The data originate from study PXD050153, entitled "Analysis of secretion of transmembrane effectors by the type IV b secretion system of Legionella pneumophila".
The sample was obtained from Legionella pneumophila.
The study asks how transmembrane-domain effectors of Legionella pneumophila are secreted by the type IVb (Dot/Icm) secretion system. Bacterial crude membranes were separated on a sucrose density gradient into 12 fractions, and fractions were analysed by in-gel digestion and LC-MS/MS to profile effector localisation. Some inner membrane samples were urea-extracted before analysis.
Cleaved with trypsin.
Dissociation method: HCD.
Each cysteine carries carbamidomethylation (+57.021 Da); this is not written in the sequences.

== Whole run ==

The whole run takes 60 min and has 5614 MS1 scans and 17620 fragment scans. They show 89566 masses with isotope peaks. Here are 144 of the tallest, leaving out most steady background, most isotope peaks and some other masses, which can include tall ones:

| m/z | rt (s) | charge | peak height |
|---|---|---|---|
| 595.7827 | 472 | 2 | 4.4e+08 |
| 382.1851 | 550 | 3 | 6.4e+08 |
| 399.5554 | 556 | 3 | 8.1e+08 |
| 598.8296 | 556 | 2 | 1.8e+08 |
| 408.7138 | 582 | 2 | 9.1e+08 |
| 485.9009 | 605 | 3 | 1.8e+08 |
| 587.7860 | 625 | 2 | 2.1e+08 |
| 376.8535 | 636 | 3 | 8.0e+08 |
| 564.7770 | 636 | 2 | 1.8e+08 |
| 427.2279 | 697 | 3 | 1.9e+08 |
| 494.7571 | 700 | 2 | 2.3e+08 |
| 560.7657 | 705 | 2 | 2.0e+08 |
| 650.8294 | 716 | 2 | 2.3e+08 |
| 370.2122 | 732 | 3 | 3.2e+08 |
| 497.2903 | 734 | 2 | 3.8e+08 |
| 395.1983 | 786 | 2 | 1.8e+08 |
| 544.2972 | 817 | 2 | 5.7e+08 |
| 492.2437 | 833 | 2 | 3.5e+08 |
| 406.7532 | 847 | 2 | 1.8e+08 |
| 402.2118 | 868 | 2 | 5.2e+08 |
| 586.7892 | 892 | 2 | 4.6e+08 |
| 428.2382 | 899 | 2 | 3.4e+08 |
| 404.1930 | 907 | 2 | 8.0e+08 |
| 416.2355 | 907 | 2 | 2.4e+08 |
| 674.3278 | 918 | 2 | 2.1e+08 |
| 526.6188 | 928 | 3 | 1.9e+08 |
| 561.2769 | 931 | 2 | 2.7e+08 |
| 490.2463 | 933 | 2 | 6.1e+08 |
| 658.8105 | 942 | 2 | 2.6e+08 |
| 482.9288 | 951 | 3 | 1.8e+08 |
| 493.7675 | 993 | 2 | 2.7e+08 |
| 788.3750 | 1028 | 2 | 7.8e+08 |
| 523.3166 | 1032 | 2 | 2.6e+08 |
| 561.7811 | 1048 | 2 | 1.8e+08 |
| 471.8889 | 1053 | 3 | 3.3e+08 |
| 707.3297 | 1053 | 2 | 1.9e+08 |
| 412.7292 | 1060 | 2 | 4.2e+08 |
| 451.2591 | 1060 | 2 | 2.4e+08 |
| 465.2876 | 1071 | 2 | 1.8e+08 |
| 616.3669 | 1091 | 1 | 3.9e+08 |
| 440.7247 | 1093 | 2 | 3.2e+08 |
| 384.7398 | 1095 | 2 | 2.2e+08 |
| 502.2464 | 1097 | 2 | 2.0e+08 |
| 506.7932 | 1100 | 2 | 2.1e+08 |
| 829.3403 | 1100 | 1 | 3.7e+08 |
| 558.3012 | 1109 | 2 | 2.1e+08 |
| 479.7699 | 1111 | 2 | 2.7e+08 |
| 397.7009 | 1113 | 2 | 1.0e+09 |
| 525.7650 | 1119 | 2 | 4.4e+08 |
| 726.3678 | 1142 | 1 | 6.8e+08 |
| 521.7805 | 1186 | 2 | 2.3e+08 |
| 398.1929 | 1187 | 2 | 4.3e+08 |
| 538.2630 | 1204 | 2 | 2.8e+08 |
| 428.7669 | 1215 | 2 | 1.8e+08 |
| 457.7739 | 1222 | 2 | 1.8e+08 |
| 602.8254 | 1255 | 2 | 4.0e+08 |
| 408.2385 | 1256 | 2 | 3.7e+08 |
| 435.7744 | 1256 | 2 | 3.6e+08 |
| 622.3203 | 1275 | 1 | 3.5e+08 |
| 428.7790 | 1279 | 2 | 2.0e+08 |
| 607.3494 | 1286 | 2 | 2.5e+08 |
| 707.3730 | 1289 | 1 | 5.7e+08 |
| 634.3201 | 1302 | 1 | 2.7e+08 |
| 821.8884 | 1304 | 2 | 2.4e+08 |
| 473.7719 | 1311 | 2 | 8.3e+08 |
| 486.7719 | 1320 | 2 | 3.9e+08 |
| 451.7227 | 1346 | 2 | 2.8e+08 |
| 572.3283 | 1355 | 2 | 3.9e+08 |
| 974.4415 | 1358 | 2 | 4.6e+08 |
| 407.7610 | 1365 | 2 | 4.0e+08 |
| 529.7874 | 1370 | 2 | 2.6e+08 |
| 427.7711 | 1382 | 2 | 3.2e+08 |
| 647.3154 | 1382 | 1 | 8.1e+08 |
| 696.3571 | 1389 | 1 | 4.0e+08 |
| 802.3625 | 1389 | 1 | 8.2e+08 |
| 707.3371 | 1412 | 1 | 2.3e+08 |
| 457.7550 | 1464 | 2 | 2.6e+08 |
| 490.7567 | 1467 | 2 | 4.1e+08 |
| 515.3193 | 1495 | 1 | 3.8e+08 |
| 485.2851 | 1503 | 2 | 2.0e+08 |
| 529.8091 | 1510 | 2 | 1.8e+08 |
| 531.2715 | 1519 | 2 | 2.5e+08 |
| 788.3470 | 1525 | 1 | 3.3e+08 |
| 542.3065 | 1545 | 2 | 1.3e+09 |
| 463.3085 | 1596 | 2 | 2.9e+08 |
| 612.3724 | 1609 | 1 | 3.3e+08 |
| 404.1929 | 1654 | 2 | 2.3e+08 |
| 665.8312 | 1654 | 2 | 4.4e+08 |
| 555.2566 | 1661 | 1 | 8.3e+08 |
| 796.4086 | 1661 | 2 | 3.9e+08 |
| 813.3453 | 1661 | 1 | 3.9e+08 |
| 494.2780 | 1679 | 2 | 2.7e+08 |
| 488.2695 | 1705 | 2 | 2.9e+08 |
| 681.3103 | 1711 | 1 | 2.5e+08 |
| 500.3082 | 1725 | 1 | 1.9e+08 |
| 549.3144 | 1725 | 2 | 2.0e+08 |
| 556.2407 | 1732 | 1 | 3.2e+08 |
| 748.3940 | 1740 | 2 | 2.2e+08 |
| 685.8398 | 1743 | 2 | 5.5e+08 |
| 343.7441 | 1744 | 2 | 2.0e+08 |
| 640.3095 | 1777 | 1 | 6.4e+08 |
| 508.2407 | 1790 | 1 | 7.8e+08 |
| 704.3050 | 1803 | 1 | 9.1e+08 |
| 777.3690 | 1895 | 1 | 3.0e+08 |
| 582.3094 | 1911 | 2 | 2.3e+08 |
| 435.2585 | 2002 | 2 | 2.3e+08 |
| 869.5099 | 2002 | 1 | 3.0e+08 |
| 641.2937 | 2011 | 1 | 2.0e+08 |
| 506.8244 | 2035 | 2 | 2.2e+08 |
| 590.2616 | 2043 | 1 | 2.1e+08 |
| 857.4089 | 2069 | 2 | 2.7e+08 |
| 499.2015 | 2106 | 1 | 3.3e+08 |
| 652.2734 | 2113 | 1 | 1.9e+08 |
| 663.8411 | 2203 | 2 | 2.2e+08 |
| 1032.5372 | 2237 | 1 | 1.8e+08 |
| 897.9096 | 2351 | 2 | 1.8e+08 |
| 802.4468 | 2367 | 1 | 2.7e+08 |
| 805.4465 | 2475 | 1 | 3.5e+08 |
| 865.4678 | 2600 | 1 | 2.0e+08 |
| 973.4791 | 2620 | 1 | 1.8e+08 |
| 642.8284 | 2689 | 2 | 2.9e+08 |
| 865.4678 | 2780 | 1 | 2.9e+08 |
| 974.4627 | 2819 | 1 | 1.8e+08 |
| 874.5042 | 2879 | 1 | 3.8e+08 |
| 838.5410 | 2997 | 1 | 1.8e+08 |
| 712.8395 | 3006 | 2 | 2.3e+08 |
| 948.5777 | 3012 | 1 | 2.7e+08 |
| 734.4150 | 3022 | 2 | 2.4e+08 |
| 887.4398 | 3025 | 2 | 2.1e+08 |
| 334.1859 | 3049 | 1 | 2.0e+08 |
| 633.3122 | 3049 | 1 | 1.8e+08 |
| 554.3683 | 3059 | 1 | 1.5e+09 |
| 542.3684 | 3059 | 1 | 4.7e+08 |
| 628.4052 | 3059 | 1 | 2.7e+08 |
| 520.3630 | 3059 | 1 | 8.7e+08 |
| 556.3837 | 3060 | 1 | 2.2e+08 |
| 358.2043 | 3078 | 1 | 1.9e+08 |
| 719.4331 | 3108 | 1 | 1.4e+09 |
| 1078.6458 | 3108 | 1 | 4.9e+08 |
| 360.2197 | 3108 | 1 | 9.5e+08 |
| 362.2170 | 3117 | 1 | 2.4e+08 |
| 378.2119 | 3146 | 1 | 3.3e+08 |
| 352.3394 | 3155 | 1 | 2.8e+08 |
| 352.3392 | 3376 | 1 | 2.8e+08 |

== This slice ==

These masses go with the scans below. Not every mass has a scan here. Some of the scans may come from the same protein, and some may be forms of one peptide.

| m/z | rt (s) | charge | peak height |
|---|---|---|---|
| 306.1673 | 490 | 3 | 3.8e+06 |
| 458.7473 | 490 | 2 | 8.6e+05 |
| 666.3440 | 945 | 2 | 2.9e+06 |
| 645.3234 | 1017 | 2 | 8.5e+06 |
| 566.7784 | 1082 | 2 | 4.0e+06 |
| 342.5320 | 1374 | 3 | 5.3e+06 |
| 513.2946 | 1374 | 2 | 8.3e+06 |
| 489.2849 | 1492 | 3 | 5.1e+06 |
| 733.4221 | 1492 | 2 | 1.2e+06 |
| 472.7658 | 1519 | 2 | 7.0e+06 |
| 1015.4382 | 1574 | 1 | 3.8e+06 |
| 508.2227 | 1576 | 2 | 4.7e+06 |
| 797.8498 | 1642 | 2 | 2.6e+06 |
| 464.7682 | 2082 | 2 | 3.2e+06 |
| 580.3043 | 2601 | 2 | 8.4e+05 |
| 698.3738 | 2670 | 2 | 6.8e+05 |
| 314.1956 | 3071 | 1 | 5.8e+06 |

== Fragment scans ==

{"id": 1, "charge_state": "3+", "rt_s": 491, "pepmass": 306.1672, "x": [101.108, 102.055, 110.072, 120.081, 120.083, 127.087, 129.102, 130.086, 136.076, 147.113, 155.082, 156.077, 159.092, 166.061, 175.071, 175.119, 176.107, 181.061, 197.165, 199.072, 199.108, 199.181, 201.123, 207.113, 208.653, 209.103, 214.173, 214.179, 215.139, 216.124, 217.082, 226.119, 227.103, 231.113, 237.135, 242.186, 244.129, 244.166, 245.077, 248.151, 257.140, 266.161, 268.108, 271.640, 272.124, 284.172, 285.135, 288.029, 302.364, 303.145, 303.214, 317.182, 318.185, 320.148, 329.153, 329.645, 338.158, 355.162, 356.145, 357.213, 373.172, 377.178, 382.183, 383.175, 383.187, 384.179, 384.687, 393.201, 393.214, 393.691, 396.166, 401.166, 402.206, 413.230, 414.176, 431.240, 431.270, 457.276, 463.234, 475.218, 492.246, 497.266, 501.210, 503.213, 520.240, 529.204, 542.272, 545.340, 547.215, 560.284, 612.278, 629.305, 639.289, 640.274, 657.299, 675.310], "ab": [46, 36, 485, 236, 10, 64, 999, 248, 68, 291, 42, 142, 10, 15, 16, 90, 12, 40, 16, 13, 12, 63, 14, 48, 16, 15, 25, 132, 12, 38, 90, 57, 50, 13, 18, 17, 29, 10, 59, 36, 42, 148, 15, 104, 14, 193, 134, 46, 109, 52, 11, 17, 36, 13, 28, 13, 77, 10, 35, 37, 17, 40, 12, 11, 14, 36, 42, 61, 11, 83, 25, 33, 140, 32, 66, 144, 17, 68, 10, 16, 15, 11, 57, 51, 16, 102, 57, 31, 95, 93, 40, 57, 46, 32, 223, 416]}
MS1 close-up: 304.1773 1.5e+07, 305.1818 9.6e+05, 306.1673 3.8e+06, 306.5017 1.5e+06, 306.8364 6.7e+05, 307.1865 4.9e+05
Fragment annotation: y1 at 147.11 | y2 at 284.17 | y3 at 431.24 | y3^2+ at 216.12 | y4 at 560.28 | y5 at 675.31 | y5^2+ at 338.16 | y6^2+ at 402.21 | b2 at 242.19 | b3 at 357.21 | y1-H2O at 129.10 | y1-NH3 at 130.09 | y2-H2O at 266.16 | y3-H2O at 413.23 | y4-H2O at 542.27 | y4-H2O^2+ at 271.64 | y5-H2O at 657.30 | y5-H2O^2+ at 329.15 | y5-NH3^2+ at 329.65 | y6-H2O^2+ at 393.20 | y6-NH3^2+ at 393.69 | b6-NH3^2+ at 377.18 | internal DE-CO at 217.08 | internal KD at 244.13 | internal DE at 245.08 | internal FH-CO at 257.14 | internal FH at 285.14 | internal KDE-H2O at 355.16 | internal KDE at 373.17 | internal EFH-H2O at 396.17 | internal EFH at 414.18 | internal KDEF at 520.24 | internal DEFH at 529.20 | imm(K) at 101.11 | imm(E) at 102.06 | imm(H) at 110.07 | imm(F) at 120.08
Proposed peptide: IKDEFHK
Reliability: 99%
Next best: nothing close

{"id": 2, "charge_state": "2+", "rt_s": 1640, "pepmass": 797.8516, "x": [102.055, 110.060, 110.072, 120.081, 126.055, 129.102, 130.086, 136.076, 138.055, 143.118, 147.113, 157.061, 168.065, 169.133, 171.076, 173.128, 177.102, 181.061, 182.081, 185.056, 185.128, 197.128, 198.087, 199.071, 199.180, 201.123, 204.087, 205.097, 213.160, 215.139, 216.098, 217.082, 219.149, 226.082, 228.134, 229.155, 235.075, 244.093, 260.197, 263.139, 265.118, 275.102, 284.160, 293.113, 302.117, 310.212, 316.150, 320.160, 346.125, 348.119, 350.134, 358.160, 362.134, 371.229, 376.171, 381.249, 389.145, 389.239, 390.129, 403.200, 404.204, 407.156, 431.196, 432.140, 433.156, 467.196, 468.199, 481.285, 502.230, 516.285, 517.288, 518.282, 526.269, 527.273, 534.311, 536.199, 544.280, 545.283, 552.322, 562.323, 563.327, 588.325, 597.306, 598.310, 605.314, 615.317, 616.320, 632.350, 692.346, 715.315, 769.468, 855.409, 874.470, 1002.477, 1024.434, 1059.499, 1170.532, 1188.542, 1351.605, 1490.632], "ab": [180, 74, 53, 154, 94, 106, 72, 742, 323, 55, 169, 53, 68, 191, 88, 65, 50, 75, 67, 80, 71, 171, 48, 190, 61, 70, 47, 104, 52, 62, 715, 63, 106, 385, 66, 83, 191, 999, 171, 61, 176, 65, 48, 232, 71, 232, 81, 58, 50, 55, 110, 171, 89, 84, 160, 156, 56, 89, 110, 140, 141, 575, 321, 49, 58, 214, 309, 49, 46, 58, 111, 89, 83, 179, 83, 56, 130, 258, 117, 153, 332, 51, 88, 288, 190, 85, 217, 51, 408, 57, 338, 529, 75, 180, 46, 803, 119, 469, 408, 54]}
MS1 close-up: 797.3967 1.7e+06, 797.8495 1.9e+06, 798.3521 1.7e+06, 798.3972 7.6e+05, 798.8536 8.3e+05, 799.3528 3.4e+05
Fragment annotation: y1 at 147.11 | y2 at 260.20 | y3 at 389.24 | y4 at 518.28 | y5 at 605.31 | y6 at 692.35 | y7 at 855.41 | y8 at 1002.48 | y9 at 1059.50 | y10 at 1188.54 | y11 at 1351.61 | b2 at 244.09 | b3 at 407.16 | b4 at 536.20 | y1-H2O at 129.10 | y1-NH3 at 130.09 | y3-H2O at 371.23 | y10-H2O at 1170.53 | b2-H2O at 226.08 | b3-H2O at 389.15 | b3-NH3 at 390.13 | a2 at 216.10 | internal GF-CO at 177.10 | internal SE-H2O at 199.07 | internal GF at 205.10 | internal SE at 217.08 | internal EY-CO at 265.12 | internal EY-H2O at 275.10 | internal EY at 293.11 | internal SEE at 346.13 | internal YEG at 350.13 | internal SSEE at 433.16 | imm(E) at 102.06 | imm(F) at 120.08 | imm(Y) at 136.08
Proposed peptide: NEYEGFYSSEELK
Reliability: 99%
Next best: nothing close

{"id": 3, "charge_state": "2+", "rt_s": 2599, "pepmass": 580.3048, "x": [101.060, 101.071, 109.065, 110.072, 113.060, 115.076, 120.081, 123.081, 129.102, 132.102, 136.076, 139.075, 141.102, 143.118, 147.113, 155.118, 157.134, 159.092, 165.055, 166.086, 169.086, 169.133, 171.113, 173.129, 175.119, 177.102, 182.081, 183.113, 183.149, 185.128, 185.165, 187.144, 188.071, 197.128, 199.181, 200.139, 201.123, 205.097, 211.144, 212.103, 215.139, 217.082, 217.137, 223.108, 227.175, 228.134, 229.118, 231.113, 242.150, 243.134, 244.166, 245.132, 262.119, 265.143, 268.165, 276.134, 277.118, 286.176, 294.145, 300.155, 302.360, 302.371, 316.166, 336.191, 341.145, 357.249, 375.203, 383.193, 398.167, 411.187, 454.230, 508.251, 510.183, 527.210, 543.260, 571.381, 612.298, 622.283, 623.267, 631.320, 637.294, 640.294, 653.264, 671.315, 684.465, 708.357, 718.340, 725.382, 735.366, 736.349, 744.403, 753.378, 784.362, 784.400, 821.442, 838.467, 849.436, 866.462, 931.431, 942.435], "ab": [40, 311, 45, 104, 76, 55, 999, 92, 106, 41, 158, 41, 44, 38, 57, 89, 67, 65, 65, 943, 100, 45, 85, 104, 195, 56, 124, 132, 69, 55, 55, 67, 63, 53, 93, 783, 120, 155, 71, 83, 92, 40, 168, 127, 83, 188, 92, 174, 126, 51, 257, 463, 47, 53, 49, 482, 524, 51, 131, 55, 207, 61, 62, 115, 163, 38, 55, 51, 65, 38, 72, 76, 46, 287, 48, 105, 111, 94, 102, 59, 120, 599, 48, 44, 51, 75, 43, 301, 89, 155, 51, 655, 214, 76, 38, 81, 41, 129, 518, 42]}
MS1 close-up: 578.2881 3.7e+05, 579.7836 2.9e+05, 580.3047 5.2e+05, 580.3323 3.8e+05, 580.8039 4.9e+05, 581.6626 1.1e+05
Fragment annotation: y1 at 166.09 | y2 at 294.15 | b2 at 211.14 | b4 at 454.23 | b6 at 640.29 | b7 at 753.38 | b8 at 866.46 | y2-H2O at 276.13 | y2-NH3 at 277.12 | b6-H2O at 622.28 | b6-NH3 at 623.27 | b7-H2O at 735.37 | b7-NH3 at 736.35 | b8-NH3 at 849.44 | a2 at 183.15 | a6 at 612.30 | a7 at 725.38 | a8 at 838.47 | internal GEI at 300.16 | internal PNE at 341.15 | internal PNEG at 398.17 | internal PNEGE at 527.21 | imm(Q) at 101.07 | imm(F) at 120.08
Proposed peptide: LPNEGEIIQF
Reliability: 99%
Next best: nothing close

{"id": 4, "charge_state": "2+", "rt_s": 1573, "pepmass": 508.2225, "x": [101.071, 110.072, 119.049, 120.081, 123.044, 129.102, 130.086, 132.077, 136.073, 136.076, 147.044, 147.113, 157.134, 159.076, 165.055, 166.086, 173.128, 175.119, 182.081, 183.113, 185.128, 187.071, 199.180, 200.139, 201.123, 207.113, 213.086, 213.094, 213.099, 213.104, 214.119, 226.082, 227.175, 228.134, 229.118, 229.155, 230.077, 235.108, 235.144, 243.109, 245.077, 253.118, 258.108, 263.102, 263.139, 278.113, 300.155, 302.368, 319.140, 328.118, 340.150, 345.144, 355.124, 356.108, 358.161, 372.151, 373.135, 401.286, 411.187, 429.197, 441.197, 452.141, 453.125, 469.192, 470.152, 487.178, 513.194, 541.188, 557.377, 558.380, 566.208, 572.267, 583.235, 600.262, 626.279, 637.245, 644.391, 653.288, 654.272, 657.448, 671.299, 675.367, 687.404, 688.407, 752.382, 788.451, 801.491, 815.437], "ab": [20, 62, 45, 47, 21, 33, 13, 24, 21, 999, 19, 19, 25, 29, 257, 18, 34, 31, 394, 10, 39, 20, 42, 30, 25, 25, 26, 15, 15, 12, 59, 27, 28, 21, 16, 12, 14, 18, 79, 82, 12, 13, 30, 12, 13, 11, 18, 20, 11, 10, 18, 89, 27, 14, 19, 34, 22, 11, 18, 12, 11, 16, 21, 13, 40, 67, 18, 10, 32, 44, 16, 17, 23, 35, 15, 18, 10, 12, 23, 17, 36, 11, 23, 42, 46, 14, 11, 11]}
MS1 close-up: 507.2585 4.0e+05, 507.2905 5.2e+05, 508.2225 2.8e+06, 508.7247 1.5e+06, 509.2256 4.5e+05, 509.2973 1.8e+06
Fragment annotation: y1 at 182.08 | y2 at 345.14 | b2 at 243.11 | b3 at 372.15 | b4 at 487.18 | b5 at 600.26 | b6 at 671.30 | y5-H2O at 626.28 | b2-NH3 at 226.08 | b3-NH3 at 355.12 | b4-NH3 at 470.15 | b5-NH3 at 583.24 | b6-H2O at 653.29 | b6-NH3 at 654.27 | a5 at 572.27 | internal LA-CO at 157.13 | internal LA at 185.13 | internal DL-CO at 201.12 | internal AY-CO at 207.11 | internal DL at 229.12 | internal AY at 235.11 | internal ED at 245.08 | internal QE at 258.11 | internal DLA at 300.16 | internal EDL-H2O at 340.15 | internal EDL at 358.16 | internal QED at 373.14 | internal EDLA at 429.20 | imm(Q) at 101.07 | imm(Y) at 136.08
Proposed peptide: NQEDLAYY
Reliability: 99%
Next best: nothing close

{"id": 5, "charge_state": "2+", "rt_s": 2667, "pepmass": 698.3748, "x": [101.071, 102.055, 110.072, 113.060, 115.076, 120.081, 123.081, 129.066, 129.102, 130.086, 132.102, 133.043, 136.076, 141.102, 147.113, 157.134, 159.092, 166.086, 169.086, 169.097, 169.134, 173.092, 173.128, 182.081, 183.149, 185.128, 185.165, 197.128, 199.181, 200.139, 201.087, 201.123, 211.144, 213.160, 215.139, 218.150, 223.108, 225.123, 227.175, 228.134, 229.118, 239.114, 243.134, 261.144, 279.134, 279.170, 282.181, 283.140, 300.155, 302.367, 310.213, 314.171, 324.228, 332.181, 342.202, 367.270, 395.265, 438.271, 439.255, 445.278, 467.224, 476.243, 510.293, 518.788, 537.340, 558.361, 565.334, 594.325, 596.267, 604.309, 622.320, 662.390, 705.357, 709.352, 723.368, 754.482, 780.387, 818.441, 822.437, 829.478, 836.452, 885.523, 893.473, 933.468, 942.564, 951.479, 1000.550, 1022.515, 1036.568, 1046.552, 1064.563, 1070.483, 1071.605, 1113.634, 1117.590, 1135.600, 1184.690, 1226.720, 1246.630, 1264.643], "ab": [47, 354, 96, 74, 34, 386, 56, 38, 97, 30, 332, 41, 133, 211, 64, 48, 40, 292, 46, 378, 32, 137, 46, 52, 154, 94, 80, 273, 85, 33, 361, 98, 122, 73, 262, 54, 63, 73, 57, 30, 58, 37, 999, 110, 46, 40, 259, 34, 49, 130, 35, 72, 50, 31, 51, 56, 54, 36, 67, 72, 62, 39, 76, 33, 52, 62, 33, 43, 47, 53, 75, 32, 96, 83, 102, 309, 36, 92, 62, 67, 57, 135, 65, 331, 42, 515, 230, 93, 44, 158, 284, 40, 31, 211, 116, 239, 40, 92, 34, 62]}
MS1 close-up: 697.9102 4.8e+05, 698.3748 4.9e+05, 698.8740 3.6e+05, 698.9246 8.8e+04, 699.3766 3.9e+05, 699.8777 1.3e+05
Fragment annotation: y1 at 132.10 | y2 at 261.14 | y3 at 332.18 | b2 at 243.13 | b5 at 622.32 | b6 at 723.37 | b7 at 836.45 | b8 at 951.48 | b8^2+ at 476.24 | b9 at 1064.56 | b10 at 1135.60 | b11 at 1264.64 | y3-H2O at 314.17 | y8-H2O at 893.47 | y9-H2O at 1022.52 | b2-H2O at 225.12 | b5-H2O at 604.31 | b6-H2O at 705.36 | b7-H2O at 818.44 | b8-H2O at 933.47 | b9-H2O at 1046.55 | b10-H2O at 1117.59 | b11-H2O at 1246.63 | a1 at 102.06 | a2 at 215.14 | a5 at 594.33 | a9 at 1036.57 | internal LA-CO at 157.13 | internal AE-CO at 173.09 | internal LA at 185.13 | internal IL-CO at 199.18 | internal AE at 201.09 | internal LD-CO at 201.12 | internal IL at 227.18 | internal LD at 229.12 | internal HT at 239.11 | internal DLA at 300.16 | internal LDL at 342.20 | internal HTLD at 467.22 | imm(H) at 110.07
Proposed peptide: EILEHTLDLAEL
Reliability: 99%
Next best: nothing close

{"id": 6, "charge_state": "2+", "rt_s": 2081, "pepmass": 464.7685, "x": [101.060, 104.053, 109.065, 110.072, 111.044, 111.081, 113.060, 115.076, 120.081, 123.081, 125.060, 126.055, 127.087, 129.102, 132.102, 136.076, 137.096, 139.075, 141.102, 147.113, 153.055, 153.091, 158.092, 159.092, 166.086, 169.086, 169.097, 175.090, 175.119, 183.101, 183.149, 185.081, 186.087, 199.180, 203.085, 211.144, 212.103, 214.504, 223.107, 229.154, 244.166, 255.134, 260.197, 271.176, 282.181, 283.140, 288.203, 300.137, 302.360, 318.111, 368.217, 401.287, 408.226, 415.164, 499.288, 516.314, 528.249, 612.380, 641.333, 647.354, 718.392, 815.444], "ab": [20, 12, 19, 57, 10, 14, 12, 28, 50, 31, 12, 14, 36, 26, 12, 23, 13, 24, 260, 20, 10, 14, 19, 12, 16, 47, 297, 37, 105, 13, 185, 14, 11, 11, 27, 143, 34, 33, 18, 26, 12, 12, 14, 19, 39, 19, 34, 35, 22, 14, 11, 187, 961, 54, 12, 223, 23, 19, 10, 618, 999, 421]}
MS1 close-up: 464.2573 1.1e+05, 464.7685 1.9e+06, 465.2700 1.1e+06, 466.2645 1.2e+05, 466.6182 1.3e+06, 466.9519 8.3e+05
Fragment annotation: y1 at 175.12 | y2 at 288.20 | y3 at 401.29 | y4 at 516.31 | y5 at 647.35 | y6 at 718.39 | y7 at 815.44 | y7^2+ at 408.23 | b2 at 211.14 | b3 at 282.18 | b5 at 528.25 | b6 at 641.33 | y1-NH3 at 158.09 | y2-NH3 at 271.18 | y4-NH3 at 499.29 | a2 at 183.15 | internal PA-CO at 141.10 | internal PA at 169.10 | internal AM-CO at 175.09 | internal AM at 203.09 | internal PAM at 300.14 | internal AMD at 318.11 | internal PAMD at 415.16 | imm(M) at 104.05
Proposed peptide: LPAMDLLR
Reliability: 99%
Next best: nothing close

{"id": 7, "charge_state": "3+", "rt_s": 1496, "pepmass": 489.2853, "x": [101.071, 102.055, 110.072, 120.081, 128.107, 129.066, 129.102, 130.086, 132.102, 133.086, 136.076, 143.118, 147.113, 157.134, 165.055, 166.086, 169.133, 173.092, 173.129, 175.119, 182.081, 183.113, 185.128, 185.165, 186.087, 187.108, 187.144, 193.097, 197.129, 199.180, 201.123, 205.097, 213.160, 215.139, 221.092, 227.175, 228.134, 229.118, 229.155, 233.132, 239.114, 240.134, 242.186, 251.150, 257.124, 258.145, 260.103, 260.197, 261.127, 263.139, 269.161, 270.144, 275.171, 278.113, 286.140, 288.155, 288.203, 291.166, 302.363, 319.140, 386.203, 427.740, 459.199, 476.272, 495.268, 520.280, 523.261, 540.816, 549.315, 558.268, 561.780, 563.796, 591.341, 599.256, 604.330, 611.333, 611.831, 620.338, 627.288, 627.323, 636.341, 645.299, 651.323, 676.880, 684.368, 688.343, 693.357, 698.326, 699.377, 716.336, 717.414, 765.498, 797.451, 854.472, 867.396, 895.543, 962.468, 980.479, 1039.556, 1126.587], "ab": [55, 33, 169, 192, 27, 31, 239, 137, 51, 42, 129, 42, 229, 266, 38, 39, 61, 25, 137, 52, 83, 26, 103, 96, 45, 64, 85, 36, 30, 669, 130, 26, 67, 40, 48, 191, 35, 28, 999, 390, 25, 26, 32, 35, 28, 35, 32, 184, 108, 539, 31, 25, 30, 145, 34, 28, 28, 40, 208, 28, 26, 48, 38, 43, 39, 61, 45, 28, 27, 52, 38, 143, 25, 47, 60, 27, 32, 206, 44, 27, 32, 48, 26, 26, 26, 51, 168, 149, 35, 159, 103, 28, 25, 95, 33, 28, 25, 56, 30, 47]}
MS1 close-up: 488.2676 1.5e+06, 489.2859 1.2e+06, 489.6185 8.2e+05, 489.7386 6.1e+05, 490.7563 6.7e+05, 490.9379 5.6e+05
Fragment annotation: y1 at 147.11 | y2 at 260.20 | y4 at 476.27 | y5 at 604.33 | y6 at 717.41 | y7 at 854.47 | y7^2+ at 427.74 | y9 at 1039.56 | y9^2+ at 520.28 | y10 at 1126.59 | y10^2+ at 563.80 | y11^2+ at 620.34 | y12^2+ at 676.88 | b2 at 227.18 | y1-H2O at 129.10 | y1-NH3 at 130.09 | y2-H2O at 242.19 | y11-H2O^2+ at 611.33 | a2 at 199.18 | internal LSG-H2O at 240.13 | internal LSG at 258.15 | internal LSGQ at 386.20 | imm(Q) at 101.07 | imm(E) at 102.06 | imm(H) at 110.07 | y11-H2O^2+ M+1 at 611.83
Proposed peptide: LILSGQHLQSELK
Reliability: 99%
Next best: nothing close

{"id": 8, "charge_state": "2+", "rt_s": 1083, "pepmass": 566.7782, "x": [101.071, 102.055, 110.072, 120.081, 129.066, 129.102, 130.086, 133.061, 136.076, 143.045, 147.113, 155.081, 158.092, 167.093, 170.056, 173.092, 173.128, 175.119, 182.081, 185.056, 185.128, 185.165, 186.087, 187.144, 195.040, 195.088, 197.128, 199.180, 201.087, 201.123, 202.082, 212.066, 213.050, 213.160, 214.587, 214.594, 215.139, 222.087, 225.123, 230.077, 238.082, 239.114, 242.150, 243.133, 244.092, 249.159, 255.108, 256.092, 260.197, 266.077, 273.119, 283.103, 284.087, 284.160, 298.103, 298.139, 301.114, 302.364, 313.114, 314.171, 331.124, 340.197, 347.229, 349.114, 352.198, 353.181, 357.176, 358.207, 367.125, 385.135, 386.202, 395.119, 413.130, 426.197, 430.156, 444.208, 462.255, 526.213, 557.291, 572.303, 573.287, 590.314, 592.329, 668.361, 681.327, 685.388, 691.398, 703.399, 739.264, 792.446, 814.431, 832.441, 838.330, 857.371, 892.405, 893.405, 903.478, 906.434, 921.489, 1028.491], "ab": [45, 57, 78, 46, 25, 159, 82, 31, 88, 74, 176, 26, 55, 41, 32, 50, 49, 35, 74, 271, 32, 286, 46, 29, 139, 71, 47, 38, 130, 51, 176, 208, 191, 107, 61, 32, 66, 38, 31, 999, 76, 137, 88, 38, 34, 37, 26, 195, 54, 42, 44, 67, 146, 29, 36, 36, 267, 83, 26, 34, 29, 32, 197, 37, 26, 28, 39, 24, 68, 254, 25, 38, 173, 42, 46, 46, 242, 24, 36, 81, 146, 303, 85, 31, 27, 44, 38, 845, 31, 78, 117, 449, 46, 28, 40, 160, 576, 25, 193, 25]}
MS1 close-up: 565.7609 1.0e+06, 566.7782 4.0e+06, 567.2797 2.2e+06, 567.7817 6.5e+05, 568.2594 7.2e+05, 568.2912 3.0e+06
Fragment annotation: y1 at 147.11 | y2 at 260.20 | y3 at 347.23 | y4 at 462.26 | y5 at 590.31 | y6 at 703.40 | y7 at 832.44 | y8 at 903.48 | b2 at 230.08 | b3 at 301.11 | b4 at 430.16 | y1-H2O at 129.10 | y1-NH3 at 130.09 | y5-H2O at 572.30 | y5-NH3 at 573.29 | y6-H2O at 685.39 | y7-H2O at 814.43 | b2-H2O at 212.07 | b2-NH3 at 213.05 | b3-H2O at 283.10 | b3-NH3 at 284.09 | b4-NH3 at 413.13 | b5-NH3 at 526.21 | a2 at 202.08 | a3 at 273.12 | internal NA-CO at 158.09 | internal AE-CO at 173.09 | internal SL-CO at 173.13 | internal NA at 186.09 | internal AE at 201.09 | internal SL at 201.12 | internal EL-CO at 215.14 | internal EL-H2O at 225.12 | internal LQ at 242.15 | internal EL at 243.13 | internal QD at 244.09 | internal QDS-H2O at 313.11 | internal AEL at 314.17 | internal QDS at 331.12 | internal LQD at 357.18 | internal LQDS at 444.21 | imm(Q) at 101.07 | imm(E) at 102.06
Proposed peptide: DNAELQDSLK
Reliability: 99%
Next best: nothing close

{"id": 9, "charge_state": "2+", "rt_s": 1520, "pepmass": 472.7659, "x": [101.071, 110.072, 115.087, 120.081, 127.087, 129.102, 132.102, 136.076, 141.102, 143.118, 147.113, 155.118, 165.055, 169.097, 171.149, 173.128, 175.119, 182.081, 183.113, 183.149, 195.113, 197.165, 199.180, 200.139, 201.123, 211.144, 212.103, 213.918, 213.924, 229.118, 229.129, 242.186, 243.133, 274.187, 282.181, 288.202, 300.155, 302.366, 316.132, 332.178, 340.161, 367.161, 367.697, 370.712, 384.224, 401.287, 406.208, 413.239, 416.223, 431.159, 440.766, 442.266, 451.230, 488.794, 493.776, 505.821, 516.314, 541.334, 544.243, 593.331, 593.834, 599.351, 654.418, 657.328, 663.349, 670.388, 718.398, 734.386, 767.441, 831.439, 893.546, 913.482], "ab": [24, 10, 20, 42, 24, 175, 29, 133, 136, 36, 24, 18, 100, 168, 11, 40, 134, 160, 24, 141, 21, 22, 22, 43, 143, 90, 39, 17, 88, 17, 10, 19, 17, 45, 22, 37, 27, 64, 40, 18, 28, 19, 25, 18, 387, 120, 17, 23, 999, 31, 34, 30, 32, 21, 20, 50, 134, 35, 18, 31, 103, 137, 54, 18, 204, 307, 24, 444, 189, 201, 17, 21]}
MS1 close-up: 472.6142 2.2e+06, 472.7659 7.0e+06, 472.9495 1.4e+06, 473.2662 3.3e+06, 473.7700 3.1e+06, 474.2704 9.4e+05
Relative to scan 6, the neutral mass is about 15.99 Da heavier. Recurring here: scan 6's b2, b3, y1, y2, y3 and y4. Moved by the same mass: that scan's b5 to 544.24, b6 to 657.33, y5 to 663.35, y6 to 734.39, y7 to 831.44.
Fragment annotation: y1 at 175.12 | y2 at 288.20 | y3 at 401.29 | y4 at 516.31 | y5 at 663.35 | y5^2+ at 332.18 | y6 at 734.39 | y6^2+ at 367.70 | y7 at 831.44 | y7^2+ at 416.22 | b2 at 211.14 | b3 at 282.18 | b5 at 544.24 | b6 at 657.33 | y5-CH4SO at 599.35 | y6-CH4SO at 670.39 | y7-CH4SO at 767.44 | y7-CH4SO^2+ at 384.22 | b6-CH4SO at 593.33 | a2 at 183.15 | prec-CH4SO^2+ at 440.77 | internal PA-CO at 141.10 | internal PA at 169.10 | internal DL-CO at 201.12 | internal DL at 229.12 | internal PAM(+15.99) at 316.13 | internal PAM(+15.99)D at 431.16
Proposed peptide: LPAM(+15.99)DLLR
Reliability: 99%
Next best: nothing close

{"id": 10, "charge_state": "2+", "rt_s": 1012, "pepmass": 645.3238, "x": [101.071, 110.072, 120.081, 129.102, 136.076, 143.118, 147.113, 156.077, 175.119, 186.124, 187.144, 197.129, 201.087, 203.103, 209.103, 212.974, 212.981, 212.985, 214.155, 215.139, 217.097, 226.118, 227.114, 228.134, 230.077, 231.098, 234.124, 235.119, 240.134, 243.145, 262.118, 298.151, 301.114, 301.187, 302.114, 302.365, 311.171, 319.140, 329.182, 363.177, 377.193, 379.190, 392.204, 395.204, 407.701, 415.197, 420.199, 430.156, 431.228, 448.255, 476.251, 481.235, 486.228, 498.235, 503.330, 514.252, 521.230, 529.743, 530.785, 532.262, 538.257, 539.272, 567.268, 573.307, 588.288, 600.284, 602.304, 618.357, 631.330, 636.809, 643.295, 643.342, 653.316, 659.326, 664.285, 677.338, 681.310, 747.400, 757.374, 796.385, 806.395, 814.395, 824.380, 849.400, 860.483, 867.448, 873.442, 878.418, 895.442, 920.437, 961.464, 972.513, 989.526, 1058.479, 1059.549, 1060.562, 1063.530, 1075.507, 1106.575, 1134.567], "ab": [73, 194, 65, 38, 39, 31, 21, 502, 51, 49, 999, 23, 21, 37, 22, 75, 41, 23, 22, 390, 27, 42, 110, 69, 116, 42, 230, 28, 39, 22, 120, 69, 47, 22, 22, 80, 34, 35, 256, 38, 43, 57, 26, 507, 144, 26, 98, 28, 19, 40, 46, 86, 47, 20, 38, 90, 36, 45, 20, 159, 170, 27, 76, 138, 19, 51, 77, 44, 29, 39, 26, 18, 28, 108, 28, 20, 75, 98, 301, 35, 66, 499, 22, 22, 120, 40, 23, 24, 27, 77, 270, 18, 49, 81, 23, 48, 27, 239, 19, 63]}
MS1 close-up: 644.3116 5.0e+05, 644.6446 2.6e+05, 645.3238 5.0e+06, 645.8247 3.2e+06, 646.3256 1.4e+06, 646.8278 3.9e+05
Relative to scan 8, the neutral mass is about 157.09 Da heavier. Recurring here: that scan's b2, b3 and b4. Moved by the same mass: scan 8's y5 to 747.40 (y6 here), y6 to 860.48 (y7 here), y7 to 989.53 (y8 here), y8 to 1060.56 (y9 here).
Fragment annotation: y1 at 175.12 | y4 at 503.33 | y5 at 618.36 | y6 at 747.40 | y7 at 860.48 | y8 at 989.53 | y9 at 1060.56 | y9^2+ at 530.79 | b2 at 230.08 | b3 at 301.11 | b4 at 430.16 | prec-NH3^2+ at 636.81
Proposed peptide: DNAELQ(+0.98)DSLKR
Reliability: 70%
Next best: nothing close

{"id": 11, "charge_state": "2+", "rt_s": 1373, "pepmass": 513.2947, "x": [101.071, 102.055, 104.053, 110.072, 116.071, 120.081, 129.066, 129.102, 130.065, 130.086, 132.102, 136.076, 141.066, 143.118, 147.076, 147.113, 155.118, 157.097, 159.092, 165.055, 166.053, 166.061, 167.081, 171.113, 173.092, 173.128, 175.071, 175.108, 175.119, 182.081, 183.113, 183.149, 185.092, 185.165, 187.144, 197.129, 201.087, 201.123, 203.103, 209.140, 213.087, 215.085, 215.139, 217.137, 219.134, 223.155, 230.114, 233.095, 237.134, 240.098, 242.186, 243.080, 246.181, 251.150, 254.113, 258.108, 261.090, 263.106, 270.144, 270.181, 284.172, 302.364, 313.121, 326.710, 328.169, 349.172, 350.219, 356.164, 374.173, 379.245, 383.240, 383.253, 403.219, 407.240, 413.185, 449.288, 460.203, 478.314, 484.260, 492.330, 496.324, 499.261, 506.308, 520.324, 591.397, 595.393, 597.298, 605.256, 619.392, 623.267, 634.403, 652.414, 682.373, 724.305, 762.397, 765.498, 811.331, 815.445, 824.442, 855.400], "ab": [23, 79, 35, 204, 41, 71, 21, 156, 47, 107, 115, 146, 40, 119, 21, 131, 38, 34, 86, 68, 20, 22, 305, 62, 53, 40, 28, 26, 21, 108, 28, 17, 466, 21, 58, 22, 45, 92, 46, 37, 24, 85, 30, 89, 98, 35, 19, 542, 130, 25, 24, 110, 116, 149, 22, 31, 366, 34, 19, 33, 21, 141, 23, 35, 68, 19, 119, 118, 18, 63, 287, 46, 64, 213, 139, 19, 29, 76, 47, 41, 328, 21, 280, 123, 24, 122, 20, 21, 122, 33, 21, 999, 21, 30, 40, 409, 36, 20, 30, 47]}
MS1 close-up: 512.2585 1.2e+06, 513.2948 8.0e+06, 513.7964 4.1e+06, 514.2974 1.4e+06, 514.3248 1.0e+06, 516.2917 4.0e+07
Fragment annotation: y1 at 147.11 | y2 at 246.18 | y3 at 383.24 | y4 at 496.32 | y5 at 595.39 | y6 at 652.41 | y6^2+ at 326.71 | y7 at 765.50 | y7^2+ at 383.25 | b2 at 261.09 | b3 at 374.17 | y1-H2O at 129.10 | y1-NH3 at 130.09 | y4-H2O at 478.31 | b2-H2O at 243.08 | b3-H2O at 356.16 | b4-H2O at 413.19 | b7-H2O at 762.40 | a1 at 102.06 | a2 at 233.10 | internal IG-CO at 143.12 | internal GV at 157.10 | internal IG at 171.11 | internal HV-CO at 209.14 | internal IH-CO at 223.16 | internal HV at 237.13 | internal IH at 251.15 | internal IGV at 270.18 | internal VIH at 350.22 | internal GVIH at 407.24 | internal VIHV at 449.29 | imm(M) at 104.05 | imm(H) at 110.07
Proposed peptide: EMIGVIHVK
Reliability: 99%
Next best: nothing close

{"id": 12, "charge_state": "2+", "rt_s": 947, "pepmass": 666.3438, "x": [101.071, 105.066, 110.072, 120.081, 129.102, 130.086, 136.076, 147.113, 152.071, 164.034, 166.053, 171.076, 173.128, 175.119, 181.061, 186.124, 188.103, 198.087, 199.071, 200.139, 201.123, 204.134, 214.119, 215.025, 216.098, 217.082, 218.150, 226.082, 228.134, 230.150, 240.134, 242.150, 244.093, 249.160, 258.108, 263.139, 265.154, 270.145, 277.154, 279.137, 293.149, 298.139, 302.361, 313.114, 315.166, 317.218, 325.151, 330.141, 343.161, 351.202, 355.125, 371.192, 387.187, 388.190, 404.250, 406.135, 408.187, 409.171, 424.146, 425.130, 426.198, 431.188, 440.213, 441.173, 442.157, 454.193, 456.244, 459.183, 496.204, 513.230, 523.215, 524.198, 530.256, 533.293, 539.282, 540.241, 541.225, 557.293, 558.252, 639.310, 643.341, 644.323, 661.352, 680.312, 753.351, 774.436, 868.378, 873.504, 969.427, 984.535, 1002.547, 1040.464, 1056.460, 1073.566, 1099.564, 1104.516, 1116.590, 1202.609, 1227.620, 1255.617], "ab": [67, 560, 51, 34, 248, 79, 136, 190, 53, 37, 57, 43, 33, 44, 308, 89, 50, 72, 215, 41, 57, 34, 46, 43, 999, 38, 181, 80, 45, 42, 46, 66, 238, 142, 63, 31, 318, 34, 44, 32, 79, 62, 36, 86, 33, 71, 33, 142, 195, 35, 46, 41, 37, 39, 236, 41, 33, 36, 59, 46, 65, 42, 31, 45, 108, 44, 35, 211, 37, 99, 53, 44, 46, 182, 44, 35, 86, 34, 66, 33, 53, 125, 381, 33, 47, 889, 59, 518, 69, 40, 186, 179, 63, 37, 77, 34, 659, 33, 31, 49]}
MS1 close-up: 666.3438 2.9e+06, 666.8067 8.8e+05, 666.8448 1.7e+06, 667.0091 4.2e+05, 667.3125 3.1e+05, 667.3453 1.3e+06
Fragment annotation: y1 at 147.11 | y2 at 218.15 | y3 at 317.22 | y4 at 404.25 | y5 at 533.29 | y6 at 661.35 | y7 at 774.44 | y8 at 873.50 | y9 at 1002.55 | y10 at 1116.59 | b2 at 216.10 | b3 at 330.14 | b4 at 459.18 | b5 at 558.25 | y1-H2O at 129.10 | y1-NH3 at 130.09 | y2-H2O at 200.14 | y2-NH3 at 201.12 | y6-H2O at 643.34 | y6-NH3 at 644.32 | y9-H2O at 984.54 | y10-NH3 at 1099.56 | y11-NH3 at 1227.62 | b2-H2O at 198.09 | b2-NH3 at 199.07 | b3-NH3 at 313.11 | b4-H2O at 441.17 | b4-NH3 at 442.16 | b5-H2O at 540.24 | b5-NH3 at 541.23 | a2 at 188.10 | a4 at 431.19 | a5 at 530.26 | internal ES at 217.08 | internal NE-H2O at 226.08 | internal IQ at 242.15 | internal NE at 244.09 | internal QE at 258.11 | internal NEV-H2O at 325.15 | internal NEV at 343.16 | internal IQE at 371.19 | internal ESVA at 387.19 | internal NEVI at 456.24 | imm(Q) at 101.07
Proposed peptide: SQNEVIQESVAK
Reliability: 99%
Next best: nothing close

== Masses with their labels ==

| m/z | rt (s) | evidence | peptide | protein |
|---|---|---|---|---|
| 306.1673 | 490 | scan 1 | IKDEFHK | HlyC/CorC family transporter (A0AAN5Q2W8) |
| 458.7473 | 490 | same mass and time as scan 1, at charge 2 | IKDEFHK | HlyC/CorC family transporter (A0AAN5Q2W8) |
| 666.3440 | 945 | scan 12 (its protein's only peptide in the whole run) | SQNEVIQESVAK | Enhanced entry protein EnhB (A0A128W3H3) (rests on one peptide) |
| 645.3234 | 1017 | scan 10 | DNAELQ(+0.98)DSLKR (uncertain) | Secreted endonuclease (Q9S4T4), if the peptide is right |
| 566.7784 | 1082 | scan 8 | DNAELQDSLK | Secreted endonuclease (Q9S4T4) |
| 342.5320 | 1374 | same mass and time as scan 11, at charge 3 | EMIGVIHVK | HlyC/CorC family transporter (A0AAN5Q2W8) |
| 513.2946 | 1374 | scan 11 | EMIGVIHVK | HlyC/CorC family transporter (A0AAN5Q2W8) |
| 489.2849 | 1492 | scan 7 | LILSGQHLQSELK | HlyC/CorC family transporter (A0AAN5Q2W8) |
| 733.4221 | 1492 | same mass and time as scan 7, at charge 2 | LILSGQHLQSELK | HlyC/CorC family transporter (A0AAN5Q2W8) |
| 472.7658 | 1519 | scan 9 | LPAM(+15.99)DLLR | HlyC/CorC family transporter (A0AAN5Q2W8) |
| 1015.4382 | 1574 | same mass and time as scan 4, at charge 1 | NQEDLAYY | Secreted endonuclease (Q9S4T4) |
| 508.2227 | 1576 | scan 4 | NQEDLAYY | Secreted endonuclease (Q9S4T4) |
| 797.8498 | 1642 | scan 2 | NEYEGFYSSEELK | HlyC/CorC family transporter (A0AAN5Q2W8) |
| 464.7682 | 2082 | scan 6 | LPAMDLLR | HlyC/CorC family transporter (A0AAN5Q2W8) |
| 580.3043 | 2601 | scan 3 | LPNEGEIIQF | HlyC/CorC family transporter (A0AAN5Q2W8) |
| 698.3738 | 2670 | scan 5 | EILEHTLDLAEL | HlyC/CorC family transporter (A0AAN5Q2W8) |
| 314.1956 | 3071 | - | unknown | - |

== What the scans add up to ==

- Scans 1, 2, 3, 5, 6, 7, 9 and 11: 7 peptides of HlyC/CorC family transporter (JBK99_15300, A0AAN5Q2W8). These scans cover residues 175-200, 205-216, 261-269, 298-305, 341-347 and 402-411 of its 439 residues.
- Scans 4 and 8: 2 peptides of Secreted endonuclease (JBJ86_02265, Q9S4T4). These scans cover residues 97-106 and 108-115 of its 127 residues. Scan 10 may belong here too.